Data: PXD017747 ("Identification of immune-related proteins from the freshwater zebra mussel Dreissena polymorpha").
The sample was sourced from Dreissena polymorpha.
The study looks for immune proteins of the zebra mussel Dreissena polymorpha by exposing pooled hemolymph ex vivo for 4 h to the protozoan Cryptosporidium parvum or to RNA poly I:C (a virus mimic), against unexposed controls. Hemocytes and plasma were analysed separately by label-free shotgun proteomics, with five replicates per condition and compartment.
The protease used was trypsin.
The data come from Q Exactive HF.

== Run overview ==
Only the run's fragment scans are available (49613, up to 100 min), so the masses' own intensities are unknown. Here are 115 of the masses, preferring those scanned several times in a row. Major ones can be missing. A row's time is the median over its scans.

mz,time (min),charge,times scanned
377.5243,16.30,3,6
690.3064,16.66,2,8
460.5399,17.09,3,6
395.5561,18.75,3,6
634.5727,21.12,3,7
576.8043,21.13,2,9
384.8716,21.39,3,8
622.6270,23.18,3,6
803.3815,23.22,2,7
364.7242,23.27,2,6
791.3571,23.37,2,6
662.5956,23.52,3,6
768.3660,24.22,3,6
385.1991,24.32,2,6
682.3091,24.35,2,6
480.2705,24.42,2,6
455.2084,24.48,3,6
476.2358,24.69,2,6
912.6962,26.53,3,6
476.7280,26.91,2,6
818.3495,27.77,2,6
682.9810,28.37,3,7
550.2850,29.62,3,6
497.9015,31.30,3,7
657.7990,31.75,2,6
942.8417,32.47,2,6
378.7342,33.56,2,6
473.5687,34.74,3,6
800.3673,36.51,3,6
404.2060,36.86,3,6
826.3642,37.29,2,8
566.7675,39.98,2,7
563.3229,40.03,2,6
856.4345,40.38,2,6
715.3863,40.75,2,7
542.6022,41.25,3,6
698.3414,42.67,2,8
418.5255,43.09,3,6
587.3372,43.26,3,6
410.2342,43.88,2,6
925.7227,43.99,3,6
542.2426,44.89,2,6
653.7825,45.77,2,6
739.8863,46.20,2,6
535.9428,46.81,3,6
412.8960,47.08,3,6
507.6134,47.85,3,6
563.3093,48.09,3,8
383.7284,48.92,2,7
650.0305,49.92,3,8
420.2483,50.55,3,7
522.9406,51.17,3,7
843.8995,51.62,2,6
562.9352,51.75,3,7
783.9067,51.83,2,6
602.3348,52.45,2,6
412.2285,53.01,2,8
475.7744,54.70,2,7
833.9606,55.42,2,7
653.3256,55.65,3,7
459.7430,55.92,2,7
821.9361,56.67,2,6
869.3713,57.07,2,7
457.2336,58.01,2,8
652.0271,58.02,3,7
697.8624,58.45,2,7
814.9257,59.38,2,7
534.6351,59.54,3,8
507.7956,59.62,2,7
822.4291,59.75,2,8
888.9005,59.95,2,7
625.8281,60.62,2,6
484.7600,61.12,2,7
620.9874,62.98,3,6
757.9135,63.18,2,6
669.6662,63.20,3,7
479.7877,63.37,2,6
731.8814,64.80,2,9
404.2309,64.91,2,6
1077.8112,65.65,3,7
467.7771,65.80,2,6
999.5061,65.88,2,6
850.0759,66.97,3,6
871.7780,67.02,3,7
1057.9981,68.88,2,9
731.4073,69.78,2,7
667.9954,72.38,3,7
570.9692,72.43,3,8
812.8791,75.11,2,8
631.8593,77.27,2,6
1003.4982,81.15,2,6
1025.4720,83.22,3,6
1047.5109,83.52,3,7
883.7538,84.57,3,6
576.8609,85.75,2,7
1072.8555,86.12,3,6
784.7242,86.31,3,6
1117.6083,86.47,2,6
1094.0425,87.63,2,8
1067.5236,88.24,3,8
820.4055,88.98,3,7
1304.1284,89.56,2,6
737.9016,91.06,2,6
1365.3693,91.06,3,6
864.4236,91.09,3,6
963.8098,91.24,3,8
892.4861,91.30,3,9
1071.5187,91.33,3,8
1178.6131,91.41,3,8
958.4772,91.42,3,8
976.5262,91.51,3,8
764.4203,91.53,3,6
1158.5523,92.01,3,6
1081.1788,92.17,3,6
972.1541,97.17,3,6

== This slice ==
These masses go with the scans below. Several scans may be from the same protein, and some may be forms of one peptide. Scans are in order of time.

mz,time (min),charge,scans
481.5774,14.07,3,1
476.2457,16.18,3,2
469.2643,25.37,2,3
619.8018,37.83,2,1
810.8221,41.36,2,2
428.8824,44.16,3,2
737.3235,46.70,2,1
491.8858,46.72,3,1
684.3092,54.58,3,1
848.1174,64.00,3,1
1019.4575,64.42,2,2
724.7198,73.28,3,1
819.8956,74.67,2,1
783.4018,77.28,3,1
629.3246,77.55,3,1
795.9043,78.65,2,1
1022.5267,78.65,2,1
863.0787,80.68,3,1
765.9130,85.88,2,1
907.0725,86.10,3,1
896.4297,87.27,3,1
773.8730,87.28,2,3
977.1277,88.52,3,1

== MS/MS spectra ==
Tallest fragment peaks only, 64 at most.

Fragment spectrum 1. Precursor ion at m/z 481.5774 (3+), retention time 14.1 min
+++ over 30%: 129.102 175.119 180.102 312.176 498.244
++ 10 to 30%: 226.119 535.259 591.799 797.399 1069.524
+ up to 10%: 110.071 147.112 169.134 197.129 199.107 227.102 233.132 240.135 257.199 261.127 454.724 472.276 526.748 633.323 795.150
Peak annotations:
- y_1 +R, 175.119
- y_2 +H, 312.176
- y_4 +GE, 498.244
- y_7 +GNK, 797.399
- y_10 +GSQ, 1069.524
- y_10^2, 535.259
- y_11^2 +L, 591.799
- b_2 +IM(ox), 261.127
- y_8-17^2, 454.724
- y_10-17^2, 526.748
- b_2-64, 197.129
- a_2, 233.132
- H immonium, 110.071
Candidate: IM(ox)LGSQGNKGEHR
Match probability: 99%

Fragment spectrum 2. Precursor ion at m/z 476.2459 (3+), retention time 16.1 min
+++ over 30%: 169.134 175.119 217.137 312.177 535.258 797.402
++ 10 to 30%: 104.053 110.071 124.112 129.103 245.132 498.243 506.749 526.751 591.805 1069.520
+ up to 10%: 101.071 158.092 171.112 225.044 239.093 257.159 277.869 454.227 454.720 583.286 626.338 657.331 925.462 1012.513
Compared with scan 1, the neutral mass is about 15.99 Da lighter. The peaks in common include scan 1's y_1, y_2, y_4, y_7, y_10, y_10^2 and y_11^2. Moved by the same mass: that scan's b_2 to 245.132.
Peak annotations:
- y_1 +R, 175.119
- y_2 +H, 312.177
- y_4 +GE, 498.243
- y_5 +K, 626.338
- y_7 +GN, 797.402
- y_8 +Q, 925.462
- y_9^2 +S, 506.749
- y_10 +G, 1069.520
- y_10^2, 535.258
- y_11^2 +L, 591.805
- y_12^2 +M, 657.331
- b_2 +IM, 245.132
- y_1-17, 158.092
- y_8-18^2, 454.227
- y_8-17^2, 454.720
- y_10-17^2, 526.751
- y_11-17^2, 583.286
- a_2, 217.137
- internal-LG, 171.112
- Q immonium, 101.071
- M immonium, 104.053
- H immonium, 110.071
Candidate: IMLGSQGNKGEHR
Match probability: 99%

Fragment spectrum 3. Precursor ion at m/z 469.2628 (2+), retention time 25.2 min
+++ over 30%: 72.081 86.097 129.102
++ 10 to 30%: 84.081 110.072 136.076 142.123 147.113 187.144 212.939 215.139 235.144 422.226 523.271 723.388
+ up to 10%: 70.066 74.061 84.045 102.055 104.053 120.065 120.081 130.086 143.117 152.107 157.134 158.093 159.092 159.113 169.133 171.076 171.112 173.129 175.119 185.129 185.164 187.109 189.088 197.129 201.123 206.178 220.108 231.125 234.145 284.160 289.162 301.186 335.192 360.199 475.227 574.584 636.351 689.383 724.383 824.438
Peak annotations:
- y_1 +K, 147.113
- y_2 +S, 234.145
- y_3 +T, 335.192
- y_4 +S, 422.226
- y_5 +T, 523.271
- y_6 +L, 636.351
- y_7 +S, 723.388
- y_8 +T, 824.438
- b_2 +LT, 215.139
- y_1-18, 129.102
- y_1-17, 130.086
- b_2-18, 197.129
- b_3-18, 284.160
- a_2, 187.144
- internal-TS-18, 171.076
- internal-SL-28, 173.129
- internal-TS, 189.088
- internal-SL, 201.123
- T immonium, 74.061
- K-17 immonium, 84.081
- L/I immonium, 86.097
Candidate: LTSLTSTSK
Match probability: 99%

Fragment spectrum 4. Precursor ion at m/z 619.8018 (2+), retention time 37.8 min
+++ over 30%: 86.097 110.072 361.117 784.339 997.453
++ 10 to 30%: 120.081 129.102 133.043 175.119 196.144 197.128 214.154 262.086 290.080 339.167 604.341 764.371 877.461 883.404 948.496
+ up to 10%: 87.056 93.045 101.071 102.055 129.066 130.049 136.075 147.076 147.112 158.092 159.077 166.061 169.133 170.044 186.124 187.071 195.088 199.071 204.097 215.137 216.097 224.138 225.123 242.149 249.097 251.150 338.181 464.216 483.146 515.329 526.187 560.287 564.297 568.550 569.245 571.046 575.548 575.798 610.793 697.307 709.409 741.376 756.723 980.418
Peak annotations:
- y_1 +R, 175.119
- y_4 +AYC(cam), 569.245
- y_5 +Q, 697.307
- y_6 +S, 784.339
- y_7 +V, 883.404
- y_8 +N, 997.453
- b_2 +QI, 242.149
- y_1-17, 158.092
- y_8-17, 980.418
- b_2-18, 224.138
- b_2-17, 225.123
- b_3-18, 338.181
- b_3-17, 339.167
- a_1, 101.071
- a_2, 214.154
- precursor-18^2, 610.793
- L/I immonium, 86.097
- N immonium, 87.056
- C(cam) immonium, 133.043
- Y immonium, 136.075
Candidate: QINVSQAYC(cam)R
Match probability: 99%

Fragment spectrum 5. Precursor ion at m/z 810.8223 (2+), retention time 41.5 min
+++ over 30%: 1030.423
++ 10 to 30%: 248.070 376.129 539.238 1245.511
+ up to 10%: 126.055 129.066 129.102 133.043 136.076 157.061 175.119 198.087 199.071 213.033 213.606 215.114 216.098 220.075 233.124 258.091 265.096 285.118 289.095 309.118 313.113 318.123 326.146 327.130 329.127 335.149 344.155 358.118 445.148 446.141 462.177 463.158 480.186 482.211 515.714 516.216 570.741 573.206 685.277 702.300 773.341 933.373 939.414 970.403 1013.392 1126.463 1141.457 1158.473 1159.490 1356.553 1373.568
Peak annotations:
- y_1 +R, 175.119
- y_2 +C(cam), 335.149
- y_3 +F, 482.211
- y_4 +G, 539.238
- y_5 +Y, 702.300
- y_6 +A, 773.341
- y_7 +C(cam), 933.373
- y_8 +P, 1030.423
- y_8^2, 515.714
- y_9 +Q, 1158.473
- y_10 +S, 1245.511
- y_11 +Q, 1373.568
- b_2 +SC(cam), 248.070
- b_3 +Q, 376.129
- b_4 +S, 463.158
- y_2-17, 318.123
- y_5-17, 685.277
- y_8-17, 1013.392
- y_9-17, 1141.457
- y_11-17, 1356.553
- b_3-18, 358.118
- b_4-18, 445.148
- b_5-18, 573.206
- a_2, 220.075
- internal-QS-18, 198.087
- internal-QS, 216.098
- internal-PC(cam), 258.091
- internal-C(cam)Q, 289.095
- internal-QSQ-18, 326.146
- internal-PC(cam)A, 329.127
- internal-QSQ, 344.155
- C(cam) immonium, 133.043
- Y immonium, 136.076
- y_8^2 M+1, 516.216
Candidate: SC(cam)QSQPC(cam)AYGFC(cam)R
Match probability: 99%

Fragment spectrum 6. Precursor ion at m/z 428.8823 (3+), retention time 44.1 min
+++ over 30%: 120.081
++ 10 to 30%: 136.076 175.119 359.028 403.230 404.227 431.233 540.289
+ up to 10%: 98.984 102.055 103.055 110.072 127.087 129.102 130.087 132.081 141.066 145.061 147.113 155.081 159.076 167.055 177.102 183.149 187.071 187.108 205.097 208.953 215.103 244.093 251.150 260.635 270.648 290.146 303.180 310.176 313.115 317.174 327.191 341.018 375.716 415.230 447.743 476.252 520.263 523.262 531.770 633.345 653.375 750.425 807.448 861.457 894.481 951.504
Peak annotations:
- y_1 +R, 175.119
- y_2 +D, 290.146
- y_3 +L, 403.230
- y_4 +H, 540.289
- y_4^2, 270.648
- y_5 +I, 653.375
- y_5^2, 327.191
- y_6 +P, 750.425
- y_6^2, 375.716
- y_7 +G, 807.448
- y_7^2, 404.227
- y_8 +S, 894.481
- y_8^2, 447.743
- y_9 +G, 951.504
- y_9^2, 476.252
- b_2 +FG, 205.097
- y_4-17, 523.262
- y_10-18^2, 531.770
- a_2, 177.102
- internal-GP-28, 127.087
- internal-GS, 145.061
- internal-GP, 155.081
- internal-GE-28, 159.076
- internal-GE, 187.071
- internal-GEG, 244.093
- internal-IH, 251.150
- E immonium, 102.055
- H immonium, 110.072
- F immonium, 120.081
Candidate: FGEGSGPIHLDR
Match probability: 99%

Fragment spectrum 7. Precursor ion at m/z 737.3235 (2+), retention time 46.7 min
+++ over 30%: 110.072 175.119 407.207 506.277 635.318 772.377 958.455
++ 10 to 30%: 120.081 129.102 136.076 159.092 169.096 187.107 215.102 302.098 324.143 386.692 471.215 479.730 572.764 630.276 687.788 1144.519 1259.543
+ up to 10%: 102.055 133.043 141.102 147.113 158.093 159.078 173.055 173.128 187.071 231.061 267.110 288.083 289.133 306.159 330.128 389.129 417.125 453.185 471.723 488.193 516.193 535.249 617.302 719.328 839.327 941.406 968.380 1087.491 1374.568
Peak annotations:
- y_1 +R, 175.119
- y_2 +M, 306.159
- y_3 +T, 407.207
- y_4 +V, 506.277
- y_5 +E, 635.318
- y_6 +H, 772.377
- y_6^2, 386.692
- y_7 +W, 958.455
- y_7^2, 479.730
- y_8 +E, 1087.491
- y_9 +G, 1144.519
- y_9^2, 572.764
- y_10 +D, 1259.543
- y_10^2, 630.276
- y_11 +D, 1374.568
- y_11^2, 687.788
- b_2 +VD, 215.102
- b_3 +D, 330.128
- b_5 +GE, 516.193
- b_7 +WH, 839.327
- b_8 +E, 968.380
- y_1-17, 158.093
- y_2-17, 289.133
- y_5-18, 617.302
- y_7-17^2, 471.215
- y_8-18^2, 535.249
- a_2, 187.107
- internal-DG, 173.055
- internal-GE, 187.071
- internal-DD, 231.061
- internal-HE, 267.110
- internal-DDG, 288.083
- internal-DGE, 302.098
- internal-WH, 324.143
- internal-DDGE, 417.125
- internal-EWH, 453.185
- E immonium, 102.055
- H immonium, 110.072
- W immonium, 159.092
Candidate: VDDGEWHEVTMR
Match probability: 99%

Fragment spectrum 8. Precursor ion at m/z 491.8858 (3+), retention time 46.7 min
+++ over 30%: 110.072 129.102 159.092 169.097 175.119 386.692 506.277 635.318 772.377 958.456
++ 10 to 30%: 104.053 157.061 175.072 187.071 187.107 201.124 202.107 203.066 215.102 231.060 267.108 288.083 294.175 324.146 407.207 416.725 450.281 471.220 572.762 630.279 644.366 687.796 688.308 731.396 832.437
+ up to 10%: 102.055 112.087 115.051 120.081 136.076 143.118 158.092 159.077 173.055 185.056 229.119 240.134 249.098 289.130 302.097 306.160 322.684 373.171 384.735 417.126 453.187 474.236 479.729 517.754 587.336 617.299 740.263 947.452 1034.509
The same neutral mass as scan 7, in a different charge state and at about the same time. The peaks in common include scan 7's y_5, y_6, y_6^2, y_7, y_7^2, y_9^2, y_10^2 and y_11^2.
Peak annotations:
- y_1 +R, 175.119
- y_2 +M, 306.160
- y_3 +T, 407.207
- y_4 +V, 506.277
- y_5 +E, 635.318
- y_6 +H, 772.377
- y_6^2, 386.692
- y_7 +W, 958.456
- y_7^2, 479.729
- y_9^2 +GE, 572.762
- y_10^2 +D, 630.279
- y_11^2 +D, 687.796
- b_2 +VD, 215.102
- y_1-17, 158.092
- y_2-17, 289.130
- y_7-17^2, 471.220
- a_2, 187.107
- internal-GE-28, 159.077
- internal-DG, 173.055
- internal-GE, 187.071
- internal-VT, 201.124
- internal-DD-28, 203.066
- internal-EV, 229.119
- internal-DD, 231.060
- internal-HE-18, 249.098
- internal-HE, 267.108
- internal-DDG, 288.083
- internal-DGE, 302.097
- internal-WH, 324.146
- internal-DDGE, 417.126
- internal-EWH, 453.187
- E immonium, 102.055
- M immonium, 104.053
- H immonium, 110.072
- R-17 immonium, 112.087
- W immonium, 159.092
Candidate: VDDGEWHEVTMR
Match probability: 99%

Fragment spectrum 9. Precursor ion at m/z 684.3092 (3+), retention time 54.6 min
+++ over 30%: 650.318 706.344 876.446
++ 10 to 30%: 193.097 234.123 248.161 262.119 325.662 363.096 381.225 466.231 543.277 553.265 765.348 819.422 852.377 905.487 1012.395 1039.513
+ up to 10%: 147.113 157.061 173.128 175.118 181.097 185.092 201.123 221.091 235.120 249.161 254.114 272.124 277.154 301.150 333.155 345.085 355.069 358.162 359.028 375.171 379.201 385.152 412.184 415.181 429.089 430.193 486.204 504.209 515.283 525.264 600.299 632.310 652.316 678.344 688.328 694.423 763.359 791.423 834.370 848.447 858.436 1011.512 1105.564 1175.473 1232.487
Peak annotations:
- y_1 +K, 147.113
- y_2 +T, 248.161
- y_3 +M, 379.201
- y_4 +S, 466.231
- y_5 +S, 553.265
- y_6 +P, 650.318
- y_6^2, 325.662
- y_7 +D, 765.348
- y_8 +S, 852.377
- y_10 +YC(cam), 1175.473
- y_11 +G, 1232.487
- b_3 +KGD, 301.150
- b_4 +E, 430.193
- b_5 +L, 543.277
- b_6 +Y, 706.344
- b_7 +L, 819.422
- b_8 +G, 876.446
- b_9 +Y, 1039.513
- y_3-18^2, 181.097
- y_6-18, 632.310
- y_8-18, 834.370
- b_4-18, 412.184
- b_5-18, 525.264
- b_6-18, 688.328
- b_8-18, 858.436
- a_5, 515.283
- a_6, 678.344
- a_8, 848.447
- a_9, 1011.512
- internal-PS, 185.092
- internal-GY-28, 193.097
- internal-GY, 221.091
- internal-LY-28, 249.161
- internal-PSS-18, 254.114
- internal-PSS, 272.124
- internal-LY, 277.154
- internal-C(cam)SD-18, 345.085
- internal-DEL, 358.162
- internal-C(cam)SD, 363.096
- internal-GDEL, 415.181
- internal-PSSMT, 504.209
Candidate: KGDELYLGYC(cam)SDPSSMTK
Match probability: 99%

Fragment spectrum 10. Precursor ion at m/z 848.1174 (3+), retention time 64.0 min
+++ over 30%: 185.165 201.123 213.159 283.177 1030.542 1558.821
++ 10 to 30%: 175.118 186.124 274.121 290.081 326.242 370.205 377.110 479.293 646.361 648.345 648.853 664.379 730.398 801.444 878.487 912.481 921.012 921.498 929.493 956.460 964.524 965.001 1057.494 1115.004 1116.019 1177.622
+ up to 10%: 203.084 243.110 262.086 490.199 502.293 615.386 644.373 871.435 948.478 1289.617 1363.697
Peak annotations:
- y_4, 502.293
- y_5 +L, 615.386
- y_6 +D, 730.398
- y_7 +A, 801.444
- y_8 +Q, 929.493
- y_9 +T, 1030.542
- y_10 +F, 1177.622
- y_14, 1558.821
- y_17^2 +PGK, 921.012
- y_18^2 +S, 964.524
- b_2 +IV, 213.159
- b_3 +L, 326.242
- b_16^2, 871.435
- y_8-17, 912.481
- a_2, 185.165
- internal-GK, 186.124
- internal-NQ, 243.110
- internal-C(cam)E-28, 262.086
- internal-LC(cam), 274.121
- internal-PGK, 283.177
- internal-C(cam)E, 290.081
- internal-SPGK, 370.205
- internal-C(cam)ES, 377.110
- internal-PGKPV, 479.293
- internal-LC(cam)ES, 490.199
Candidate: IVLC(cam)ESPGKPVGQFTQADLNQIK
Match probability: 99%

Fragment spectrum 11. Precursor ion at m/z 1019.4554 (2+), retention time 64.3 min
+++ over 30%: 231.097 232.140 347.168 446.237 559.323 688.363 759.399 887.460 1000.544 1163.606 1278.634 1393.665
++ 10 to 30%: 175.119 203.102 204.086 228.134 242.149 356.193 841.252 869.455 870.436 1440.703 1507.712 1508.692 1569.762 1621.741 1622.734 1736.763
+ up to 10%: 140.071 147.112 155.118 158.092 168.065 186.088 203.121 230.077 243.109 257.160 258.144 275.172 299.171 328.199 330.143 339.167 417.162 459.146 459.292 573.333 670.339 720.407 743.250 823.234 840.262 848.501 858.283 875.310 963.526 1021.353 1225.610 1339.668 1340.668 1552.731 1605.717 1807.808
Peak annotations:
- y_1 +R, 175.119
- y_2 +G, 232.140
- y_3 +D, 347.168
- y_4 +V, 446.237
- y_5 +L, 559.323
- y_6 +E, 688.363
- y_7 +A, 759.399
- y_8 +Q, 887.460
- y_9 +I, 1000.544
- y_10 +Y, 1163.606
- y_11 +D, 1278.634
- y_12 +D, 1393.665
- y_13 +N, 1507.712
- y_14 +N, 1621.741
- y_15 +D, 1736.763
- y_16 +A, 1807.808
- b_2 +TE, 231.097
- b_4 +AD, 417.162
- b_8, 875.310
- y_1-17, 158.092
- y_3-17, 330.143
- y_8-18, 869.455
- y_8-17, 870.436
- b_7-17, 743.250
- b_8-17, 858.283
- a_2, 203.102
- internal-DN, 230.077
- internal-IQ, 242.149
- internal-DNND, 459.146
- y_14 M+1, 1622.734
Candidate: TEADNNDDYIQAELVDGR
Match probability: 99%
Likely co-fragmented peptide: LNAGIETNFDDKFNALQK [z=2] - y_1 147.112, b_2 228.134, y_2 275.172, b_3 299.171, b_4 356.193, y_4 459.292, y_5 573.333, y_6 720.407, y_7 848.501, y_8 963.526, y_11 1339.668, y_13 1569.762

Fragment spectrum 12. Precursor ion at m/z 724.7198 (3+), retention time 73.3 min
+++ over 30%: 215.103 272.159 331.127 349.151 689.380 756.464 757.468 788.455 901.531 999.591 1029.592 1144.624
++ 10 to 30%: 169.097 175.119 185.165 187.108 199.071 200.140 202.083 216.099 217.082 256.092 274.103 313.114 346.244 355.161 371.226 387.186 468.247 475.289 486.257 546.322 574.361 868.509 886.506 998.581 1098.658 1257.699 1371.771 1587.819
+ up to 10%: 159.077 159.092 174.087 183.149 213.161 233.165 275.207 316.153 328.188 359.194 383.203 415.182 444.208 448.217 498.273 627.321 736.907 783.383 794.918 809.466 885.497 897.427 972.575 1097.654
Peak annotations:
- y_2 +KK, 275.207
- y_3 +A, 346.244
- y_4 +E, 475.289
- y_5 +V, 574.361
- y_6 +D, 689.380
- y_7 +V, 788.455
- y_8 +L, 901.531
- y_9 +A, 972.575
- y_10 +G, 1029.592
- y_11 +D, 1144.624
- y_12 +I, 1257.699
- y_13 +N, 1371.771
- y_14^2 +T, 736.907
- y_15 +D, 1587.819
- b_2 +VD, 215.103
- b_3 +T, 316.153
- b_5 +GL, 486.257
- b_4-18, 355.161
- b_5-18, 468.247
- b_8-18, 783.383
- b_9-18, 897.427
- a_2, 187.108
- internal-TG, 159.077
- internal-LV-28, 185.165
- internal-DT-18, 199.071
- internal-AK, 200.140
- internal-LV, 213.161
- internal-TN, 216.099
- internal-DT, 217.082
- internal-DTG-18, 256.092
- internal-TGL, 272.159
- internal-DTG, 274.103
- internal-DTN-18, 313.114
- internal-LVD, 328.188
- internal-DTN, 331.127
- internal-TGLV, 371.226
- internal-DTGL, 387.186
- internal-DVEA, 415.182
- internal-DTNI, 444.208
Candidate: VDTGLVDTNIDGALVDVEAKK
Match probability: 99%

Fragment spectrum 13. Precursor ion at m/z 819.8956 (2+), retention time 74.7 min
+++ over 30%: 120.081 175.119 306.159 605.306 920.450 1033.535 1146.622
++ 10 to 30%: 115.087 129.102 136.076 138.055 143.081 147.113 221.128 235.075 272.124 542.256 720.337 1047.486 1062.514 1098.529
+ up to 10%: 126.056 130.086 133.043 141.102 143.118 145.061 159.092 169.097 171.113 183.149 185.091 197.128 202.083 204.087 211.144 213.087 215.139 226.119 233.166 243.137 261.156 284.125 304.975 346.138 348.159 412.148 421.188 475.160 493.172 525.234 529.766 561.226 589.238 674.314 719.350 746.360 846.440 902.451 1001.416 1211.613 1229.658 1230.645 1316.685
Peak annotations:
- y_1 +R, 175.119
- y_5, 605.306
- y_6 +D, 720.337
- y_8 +VT, 920.450
- y_9 +L, 1033.535
- y_10 +L, 1146.622
- b_2 +SG, 145.061
- b_4 +NS, 346.138
- b_5 +M(ox), 493.172
- y_8-18, 902.451
- y_11-64, 1229.658
- y_12-64, 1316.685
- b_5-18, 475.160
- b_6-64, 542.256
- internal-SM(ox)L, 348.159
Candidate: SGNSM(ox)LLVTDPLGM(diox)R
Match probability: 80%

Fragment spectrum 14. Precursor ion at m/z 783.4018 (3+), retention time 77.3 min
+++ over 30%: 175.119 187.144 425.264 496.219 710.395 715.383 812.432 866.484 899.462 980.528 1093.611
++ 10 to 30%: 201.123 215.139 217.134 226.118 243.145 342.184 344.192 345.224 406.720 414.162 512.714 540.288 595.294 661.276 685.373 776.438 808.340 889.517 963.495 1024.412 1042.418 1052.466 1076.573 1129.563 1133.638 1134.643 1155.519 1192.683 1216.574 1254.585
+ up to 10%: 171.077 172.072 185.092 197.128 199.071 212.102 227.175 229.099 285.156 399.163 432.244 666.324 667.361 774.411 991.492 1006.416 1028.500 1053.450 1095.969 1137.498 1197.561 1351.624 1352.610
Peak annotations:
- y_1 +R, 175.119
- y_3 +LH, 425.264
- y_4 +D, 540.288
- y_6 +GI, 710.395
- y_8 +GV, 866.484
- y_9 +N, 980.528
- y_10 +I, 1093.611
- y_11 +V, 1192.683
- b_10, 1155.519
- b_11 +V, 1254.585
- y_9-17, 963.495
- b_6-18, 661.276
- b_7-18, 808.340
- b_9-18, 1024.412
- b_9-18^2, 512.714
- b_10-18, 1137.498
- internal-NG, 172.072
- internal-SL, 201.123
- internal-ING, 285.156
Candidate: EGFKGC(cam)FESLVINGVGIDLHR with an M+1 precursor
Match probability: 90%

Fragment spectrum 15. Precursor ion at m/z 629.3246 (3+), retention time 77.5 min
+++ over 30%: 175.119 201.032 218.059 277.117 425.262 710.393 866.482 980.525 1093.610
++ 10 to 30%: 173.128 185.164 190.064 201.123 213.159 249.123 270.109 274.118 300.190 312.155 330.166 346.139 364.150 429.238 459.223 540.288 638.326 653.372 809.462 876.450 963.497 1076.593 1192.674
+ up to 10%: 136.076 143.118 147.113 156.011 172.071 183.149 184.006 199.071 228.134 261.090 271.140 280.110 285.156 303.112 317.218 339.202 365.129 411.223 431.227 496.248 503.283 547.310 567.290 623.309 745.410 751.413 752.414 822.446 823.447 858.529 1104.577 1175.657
Peak annotations:
- y_1 +R, 175.119
- y_3 +LH, 425.262
- y_4 +D, 540.288
- y_5 +I, 653.372
- y_6 +G, 710.393
- y_7 +V, 809.462
- y_8 +G, 866.482
- y_9 +N, 980.525
- y_10 +I, 1093.610
- y_10^2, 547.310
- y_11 +V, 1192.674
- b_2 +GC(cam), 218.059
- b_3 +F, 365.129
- y_9-17, 963.497
- y_11-17, 1175.657
- y_14-18^2, 752.414
- a_2, 190.064
- internal-NG, 172.071
- internal-SL-28, 173.128
- internal-LV-28, 185.164
- internal-SL, 201.123
- internal-LV, 213.159
- internal-IN, 228.134
- internal-FE-28, 249.123
- internal-NGV, 271.140
- internal-FE, 277.117
- internal-ING, 285.156
- internal-SLV, 300.190
- internal-ESL-18, 312.155
- internal-ESL, 330.166
- internal-FES-18, 346.139
- internal-FES, 364.150
Candidate: GC(cam)FESLVINGVGIDLHR
Match probability: 99%
Likely co-fragmented peptide: STQDTVVAMQALAAYSAR [z=3] - y_4 496.248, y_5 567.290, y_6 638.326, y_7 751.413, y_8 822.446

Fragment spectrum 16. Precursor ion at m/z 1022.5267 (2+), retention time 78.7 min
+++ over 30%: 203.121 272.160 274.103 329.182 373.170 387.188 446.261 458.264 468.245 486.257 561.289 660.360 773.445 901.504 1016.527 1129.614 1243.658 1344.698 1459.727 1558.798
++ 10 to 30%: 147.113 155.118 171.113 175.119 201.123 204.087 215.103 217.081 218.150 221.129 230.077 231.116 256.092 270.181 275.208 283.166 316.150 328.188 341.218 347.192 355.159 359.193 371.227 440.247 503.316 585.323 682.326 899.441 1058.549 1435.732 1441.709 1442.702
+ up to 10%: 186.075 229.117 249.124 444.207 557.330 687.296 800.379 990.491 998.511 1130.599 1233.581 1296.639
Relative to scan 12, the neutral mass is about 128.10 Da lighter. The peaks in common include that scan's b_2, b_3 and b_5. Moved by the same mass: that scan's y_2 to 147.113 (y_1 here), y_3 to 218.150 (y_2 here), y_4 to 347.192 (y_3 here), y_5 to 446.261 (y_4 here), y_6 to 561.289 (y_5 here).
Peak annotations:
- y_1 +K, 147.113
- y_2 +A, 218.150
- y_3 +E, 347.192
- y_4 +V, 446.261
- y_5 +D, 561.289
- y_6 +V, 660.360
- y_7 +L, 773.445
- y_9 +GA, 901.504
- y_10 +D, 1016.527
- y_11 +I, 1129.614
- y_12 +N, 1243.658
- y_13 +T, 1344.698
- y_14 +D, 1459.727
- y_15 +V, 1558.798
- b_2 +VD, 215.103
- b_3 +T, 316.150
- b_4 +G, 373.170
- b_5 +L, 486.257
- b_6 +V, 585.323
- y_2-17, 201.123
- y_3-18, 329.182
- y_10-18, 998.511
- y_14-18, 1441.709
- y_14-17, 1442.702
- b_4-18, 355.159
- b_5-18, 468.245
- a_5, 458.264
- a_6, 557.330
- internal-GL, 171.113
- internal-DT, 217.081
- internal-ID, 229.117
- internal-DTG-18, 256.092
- internal-GLV, 270.181
- internal-TGL, 272.160
- internal-DTG, 274.103
- internal-LVD, 328.188
- internal-GALV, 341.218
- internal-TGLV, 371.227
- internal-DTGL, 387.188
- internal-DTNI, 444.207
Candidate: VDTGLVDTNIDGALVDVEAK
Match probability: 99%

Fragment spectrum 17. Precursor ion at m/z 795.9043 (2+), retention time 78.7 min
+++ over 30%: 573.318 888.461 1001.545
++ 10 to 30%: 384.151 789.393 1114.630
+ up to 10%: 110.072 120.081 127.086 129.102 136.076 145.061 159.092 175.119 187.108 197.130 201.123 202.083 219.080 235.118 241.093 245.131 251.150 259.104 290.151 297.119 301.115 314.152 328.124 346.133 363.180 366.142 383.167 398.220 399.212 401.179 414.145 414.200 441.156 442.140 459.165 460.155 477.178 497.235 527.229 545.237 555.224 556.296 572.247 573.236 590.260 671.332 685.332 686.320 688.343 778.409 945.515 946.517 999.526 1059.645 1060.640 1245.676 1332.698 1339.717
Peak annotations:
- y_1 +R, 175.119
- y_3 +GM, 363.180
- y_5 +PL, 573.318
- y_6 +D, 688.343
- y_7 +T, 789.393
- y_8 +V, 888.461
- y_9 +L, 1001.545
- y_10 +L, 1114.630
- y_11 +M, 1245.676
- y_12 +S, 1332.698
- b_2 +SG, 145.061
- b_3 +N, 259.104
- b_4 +S, 346.133
- b_5 +M, 477.178
- b_6 +L, 590.260
- y_5-17, 556.296
- b_3-18, 241.093
- b_4-18, 328.124
- b_5-18, 459.165
- b_5-17, 460.155
- b_6-18, 572.247
- b_6-17, 573.236
- b_7-18, 685.332
- b_7-17, 686.320
- internal-VT, 201.123
- internal-NS, 202.083
- internal-SM, 219.080
- internal-ML, 245.131
Candidate: SGNSMLLVTDPLGMR
Match probability: 99%

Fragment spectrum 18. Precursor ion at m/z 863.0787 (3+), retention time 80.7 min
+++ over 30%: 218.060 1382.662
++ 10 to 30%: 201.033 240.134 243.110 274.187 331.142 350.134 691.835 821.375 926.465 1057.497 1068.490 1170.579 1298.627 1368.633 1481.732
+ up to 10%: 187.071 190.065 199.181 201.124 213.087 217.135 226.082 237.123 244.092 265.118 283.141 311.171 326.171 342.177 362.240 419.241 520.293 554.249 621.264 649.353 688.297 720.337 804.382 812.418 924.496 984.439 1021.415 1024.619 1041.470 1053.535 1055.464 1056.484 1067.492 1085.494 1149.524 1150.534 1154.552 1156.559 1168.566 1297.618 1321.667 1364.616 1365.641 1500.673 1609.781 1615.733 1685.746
Peak annotations:
- y_3 +KSK, 362.240
- y_6 +ATD, 649.353
- y_7 +Y, 812.418
- y_8 +N, 926.465
- y_9 +M, 1057.497
- y_10 +L, 1170.579
- y_12 +PD, 1382.662
- y_12^2, 691.835
- y_13 +V, 1481.732
- y_15 +GA, 1609.781
- b_2 +GC(cam), 218.060
- b_3 +L, 331.142
- y_12-17, 1365.641
- a_2, 190.065
- internal-PD, 213.087
- internal-NGA, 243.110
- internal-PDL, 326.171
- internal-NGAV, 342.177
- internal-SFD, 350.134
Candidate: GC(cam)LASFDLNGAVPDLMNYATDKSK
Match probability: 90%

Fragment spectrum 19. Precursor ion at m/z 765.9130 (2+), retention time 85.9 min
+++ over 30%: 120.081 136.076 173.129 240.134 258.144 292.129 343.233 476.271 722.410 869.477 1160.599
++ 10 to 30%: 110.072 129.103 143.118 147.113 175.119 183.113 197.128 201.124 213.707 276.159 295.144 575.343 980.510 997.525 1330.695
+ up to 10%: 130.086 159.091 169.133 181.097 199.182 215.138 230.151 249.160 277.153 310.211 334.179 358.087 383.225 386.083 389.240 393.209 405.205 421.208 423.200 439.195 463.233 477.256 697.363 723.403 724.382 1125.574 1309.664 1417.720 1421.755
Peak annotations:
- y_1 +K, 147.113
- y_2 +E, 276.159
- y_3 +I, 389.240
- y_4 +S, 476.271
- y_5 +V, 575.343
- y_6 +F, 722.410
- y_7 +F, 869.477
- y_8 +Q, 997.525
- y_9 +Y, 1160.599
- y_11 +GL, 1330.695
- b_2 +IS, 201.124
- b_3 +G, 258.144
- y_1-18, 129.103
- y_1-17, 130.086
- y_8-17, 980.510
- b_2-18, 183.113
- b_3-18, 240.134
- a_2, 173.129
- a_3, 230.151
- internal-LY-28, 249.160
- internal-LY, 277.153
- internal-YQ, 292.129
- internal-FF, 295.144
- internal-GLY, 334.179
- internal-SGLY, 421.208
- internal-QFF, 423.200
- internal-YQF, 439.195
- F immonium, 120.081
- Y immonium, 136.076
Candidate: ISGLYQFFVSIEK
Match probability: 99%

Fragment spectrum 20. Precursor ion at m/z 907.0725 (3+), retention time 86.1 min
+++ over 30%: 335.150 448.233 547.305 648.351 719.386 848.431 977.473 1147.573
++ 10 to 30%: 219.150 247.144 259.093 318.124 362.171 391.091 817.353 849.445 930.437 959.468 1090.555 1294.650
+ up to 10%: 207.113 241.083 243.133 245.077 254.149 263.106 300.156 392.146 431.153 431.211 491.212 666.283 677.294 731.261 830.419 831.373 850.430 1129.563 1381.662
Peak annotations:
- y_2 +C(cam)R, 335.150
- y_3 +I, 448.233
- y_4 +V, 547.305
- y_5 +T, 648.351
- y_6 +A, 719.386
- y_7 +E, 848.431
- y_8 +E, 977.473
- y_9 +L, 1090.555
- y_10 +G, 1147.573
- y_11 +F, 1294.650
- b_2 +VF, 247.144
- b_3 +D, 362.171
- b_4 +E, 491.212
- b_5 +W, 677.294
- y_2-17, 318.124
- y_3-17, 431.211
- y_7-18, 830.419
- y_8-18, 959.468
- y_10-18, 1129.563
- b_7-18, 817.353
- b_8-18, 930.437
- a_2, 219.150
- internal-EE-18, 241.083
- internal-LE, 243.133
- internal-DE, 245.077
- internal-EE, 259.093
- internal-GLE, 300.156
- internal-C(cam)DD, 391.091
- internal-FDE, 392.146
- internal-DEW, 431.153
Candidate: VFDEWGTIC(cam)DDSFGLEEATVIC(cam)R
Match probability: 99%

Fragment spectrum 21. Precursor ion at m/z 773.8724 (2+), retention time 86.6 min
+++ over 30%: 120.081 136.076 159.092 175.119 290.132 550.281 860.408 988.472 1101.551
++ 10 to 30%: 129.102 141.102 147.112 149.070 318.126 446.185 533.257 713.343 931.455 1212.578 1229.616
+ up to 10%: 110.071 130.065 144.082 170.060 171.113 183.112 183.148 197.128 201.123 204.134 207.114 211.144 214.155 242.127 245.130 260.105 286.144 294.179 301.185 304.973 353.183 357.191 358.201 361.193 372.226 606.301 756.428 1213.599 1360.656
Peak annotations:
- y_1 +R, 175.119
- y_4 +PFM, 550.281
- y_5 +Y, 713.343
- y_6 +F, 860.408
- y_7 +A, 931.455
- y_8 +G, 988.472
- y_9 +L, 1101.551
- y_10 +Q, 1229.616
- y_11 +M, 1360.656
- b_2 +WM, 318.126
- b_3 +Q, 446.185
- y_4-17, 533.257
- y_10-17, 1212.578
- a_2, 290.132
- internal-LG, 171.113
- internal-PF, 245.130
- internal-MQ, 260.105
- F immonium, 120.081
- Y immonium, 136.076
- W immonium, 159.092
Candidate: WMQLGAFYPFMR
Match probability: 99%

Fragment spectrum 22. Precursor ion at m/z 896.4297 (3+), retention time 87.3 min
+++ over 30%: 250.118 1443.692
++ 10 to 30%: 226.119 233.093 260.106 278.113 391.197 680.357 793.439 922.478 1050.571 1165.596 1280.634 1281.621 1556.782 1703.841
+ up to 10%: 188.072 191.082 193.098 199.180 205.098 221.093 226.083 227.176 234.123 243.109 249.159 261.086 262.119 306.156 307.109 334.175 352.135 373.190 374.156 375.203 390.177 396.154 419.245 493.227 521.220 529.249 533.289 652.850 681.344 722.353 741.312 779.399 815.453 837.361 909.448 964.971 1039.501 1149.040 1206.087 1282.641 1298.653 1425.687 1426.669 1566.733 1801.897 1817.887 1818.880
Peak annotations:
- y_2 +MR, 306.156
- y_3 +L, 419.245
- y_4 +N, 533.289
- y_5 +F, 680.357
- y_6 +I, 793.439
- y_7 +E, 922.478
- y_8 +K, 1050.571
- y_9 +D, 1165.596
- y_10 +D, 1280.634
- y_11 +Y, 1443.692
- y_11^2, 722.353
- y_12 +I, 1556.782
- y_13 +F, 1703.841
- y_14 +N, 1817.887
- y_14^2, 909.448
- y_18^2, 1149.040
- b_2 +NY, 278.113
- b_3 +I, 391.197
- y_11-18, 1425.687
- y_11-17, 1426.669
- y_15-17^2, 964.971
- b_2-18, 260.106
- b_2-17, 261.086
- b_3-18, 373.190
- a_2, 250.118
- internal-GY-28, 193.098
- internal-GY, 221.093
- internal-NF-28, 234.123
- internal-QN, 243.109
- internal-NF, 262.119
- internal-YIG, 334.175
- internal-GYM, 352.135
- internal-NFI, 375.203
- internal-QNF, 390.177
- internal-MQNF, 521.220
- y_14 M+1, 1818.880
Candidate: NYIGYMQNFIYDDKEIFNLMR
Match probability: 99%

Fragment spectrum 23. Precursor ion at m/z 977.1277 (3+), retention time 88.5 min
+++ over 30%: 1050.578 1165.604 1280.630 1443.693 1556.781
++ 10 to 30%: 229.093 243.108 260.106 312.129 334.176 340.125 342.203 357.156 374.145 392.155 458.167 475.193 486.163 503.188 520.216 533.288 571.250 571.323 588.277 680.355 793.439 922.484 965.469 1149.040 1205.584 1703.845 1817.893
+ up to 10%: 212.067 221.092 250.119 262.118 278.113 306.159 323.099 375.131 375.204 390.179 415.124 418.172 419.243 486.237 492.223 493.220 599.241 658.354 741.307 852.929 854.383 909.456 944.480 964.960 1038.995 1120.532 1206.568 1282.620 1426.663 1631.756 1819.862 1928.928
Relative to scan 22, the neutral mass is about 242.09 Da heavier. Shared peaks include scan 22's y_9, y_10, y_11, y_12, y_13, y_14, y_14^2 and y_18^2. Shifted by that mass: that scan's b_2 to 520.216 (b_5 here).
Peak annotations:
- y_2 +MR, 306.159
- y_3 +L, 419.243
- y_4 +N, 533.288
- y_5 +F, 680.355
- y_6 +I, 793.439
- y_7 +E, 922.484
- y_8 +K, 1050.578
- y_9 +D, 1165.604
- y_10 +D, 1280.630
- y_11 +Y, 1443.693
- y_12 +I, 1556.781
- y_13 +F, 1703.845
- y_14 +N, 1817.893
- y_14^2, 909.456
- y_16^2 +MQ, 1038.995
- y_17^2 +Y, 1120.532
- y_18^2 +G, 1149.040
- y_19^2 +I, 1205.584
- b_3 +GAN, 243.108
- b_4 +N, 357.156
- b_5 +Y, 520.216
- y_11-17, 1426.663
- y_15-17, 1928.928
- y_15-17^2, 964.960
- b_4-17, 340.125
- b_5-17, 503.188
- a_5, 492.223
- internal-GY, 221.092
- internal-NN, 229.093
- internal-NY-28, 250.119
- internal-MQ, 260.106
- internal-NF, 262.118
- internal-NY, 278.113
- internal-YIG, 334.176
- internal-NFI, 375.204
- internal-QNF, 390.179
- internal-NNY, 392.155
- y_15-17^2 M+1, 965.469
Candidate: GANNYIGYMQNFIYDDKEIFNLMR
Match probability: 99%

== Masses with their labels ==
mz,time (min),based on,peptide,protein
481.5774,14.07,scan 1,IM(ox)LGSQGNKGEHR,Uncharacterized protein (A0A9D4DNF8)
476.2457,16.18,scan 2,IMLGSQGNKGEHR,Uncharacterized protein (A0A9D4DNF8)
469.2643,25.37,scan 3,LTSLTSTSK,Uncharacterized protein (A0A9D4DNF8)
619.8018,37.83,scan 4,QINVSQAYC(cam)R,Uncharacterized protein (A0A9D4DNF8)
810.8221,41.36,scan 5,SC(cam)QSQPC(cam)AYGFC(cam)R,Uncharacterized protein (A0A9D4DNF8)
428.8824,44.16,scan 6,FGEGSGPIHLDR,SRCR domain-containing protein (A0A9D4HDE6)
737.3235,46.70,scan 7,VDDGEWHEVTMR,Uncharacterized protein (A0A9D4DNF8)
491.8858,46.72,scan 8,VDDGEWHEVTMR,Uncharacterized protein (A0A9D4DNF8)
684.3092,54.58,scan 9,KGDELYLGYC(cam)SDPSSMTK,Uncharacterized protein (A0A9D4DNF8)
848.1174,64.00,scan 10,IVLC(cam)ESPGKPVGQFTQADLNQIK,FRAS1-related extracellular matrix protein N-terminal domain-containing protein (A0A9D4H6L4)
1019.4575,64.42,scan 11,TEADNNDDYIQAELVDGR,Uncharacterized protein (A0A9D4DNF8)
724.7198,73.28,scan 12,VDTGLVDTNIDGALVDVEAKK,Uncharacterized protein (A0A9D4DNF8)
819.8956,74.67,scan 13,SGNSM(ox)LLVTDPLGM(diox)R (uncertain),"Uncharacterized protein (A0A9D4DNF8), if the peptide is right"
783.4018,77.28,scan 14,EGFKGC(cam)FESLVINGVGIDLHR with an M+1 precursor,Uncharacterized protein (A0A9D4DNF8)
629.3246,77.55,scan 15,GC(cam)FESLVINGVGIDLHR,Uncharacterized protein (A0A9D4DNF8)
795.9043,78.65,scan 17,SGNSMLLVTDPLGMR,Uncharacterized protein (A0A9D4DNF8)
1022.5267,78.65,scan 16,VDTGLVDTNIDGALVDVEAK,Uncharacterized protein (A0A9D4DNF8)
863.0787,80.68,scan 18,GC(cam)LASFDLNGAVPDLMNYATDKSK,Uncharacterized protein (A0A9D4DNF8)
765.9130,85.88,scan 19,ISGLYQFFVSIEK,Uncharacterized protein (A0A9D4DNF8)
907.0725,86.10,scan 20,VFDEWGTIC(cam)DDSFGLEEATVIC(cam)R,SRCR domain-containing protein (A0A9D4HDE6)
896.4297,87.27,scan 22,NYIGYMQNFIYDDKEIFNLMR,Uncharacterized protein (A0A9D4DNF8)
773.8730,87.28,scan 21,WMQLGAFYPFMR,P-type domain-containing protein (A0A9D4LRZ4)
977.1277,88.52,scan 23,GANNYIGYMQNFIYDDKEIFNLMR,Uncharacterized protein (A0A9D4DNF8)

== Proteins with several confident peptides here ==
- Scans 1, 2, 3, 4, 5, 7, 8, 9, 11, 12, 14, 15, 16, 17, 18, 19, 22 and 23: 16 peptides of Uncharacterized protein (DPMN_186528, A0A9D4DNF8). These scans cover residues 31-39, 180-200, 260-274, 332-343, 396-416, 436-448, 514-531, 594-630, 797-820, 923-945 and 981-998 of its 1010 residues. Scan 13 may belong here too.
- Scans 6 and 20: 2 peptides of SRCR domain-containing protein (DPMN_073559, A0A9D4HDE6). These scans cover residues 177-188 and 295-317 of its 483 residues.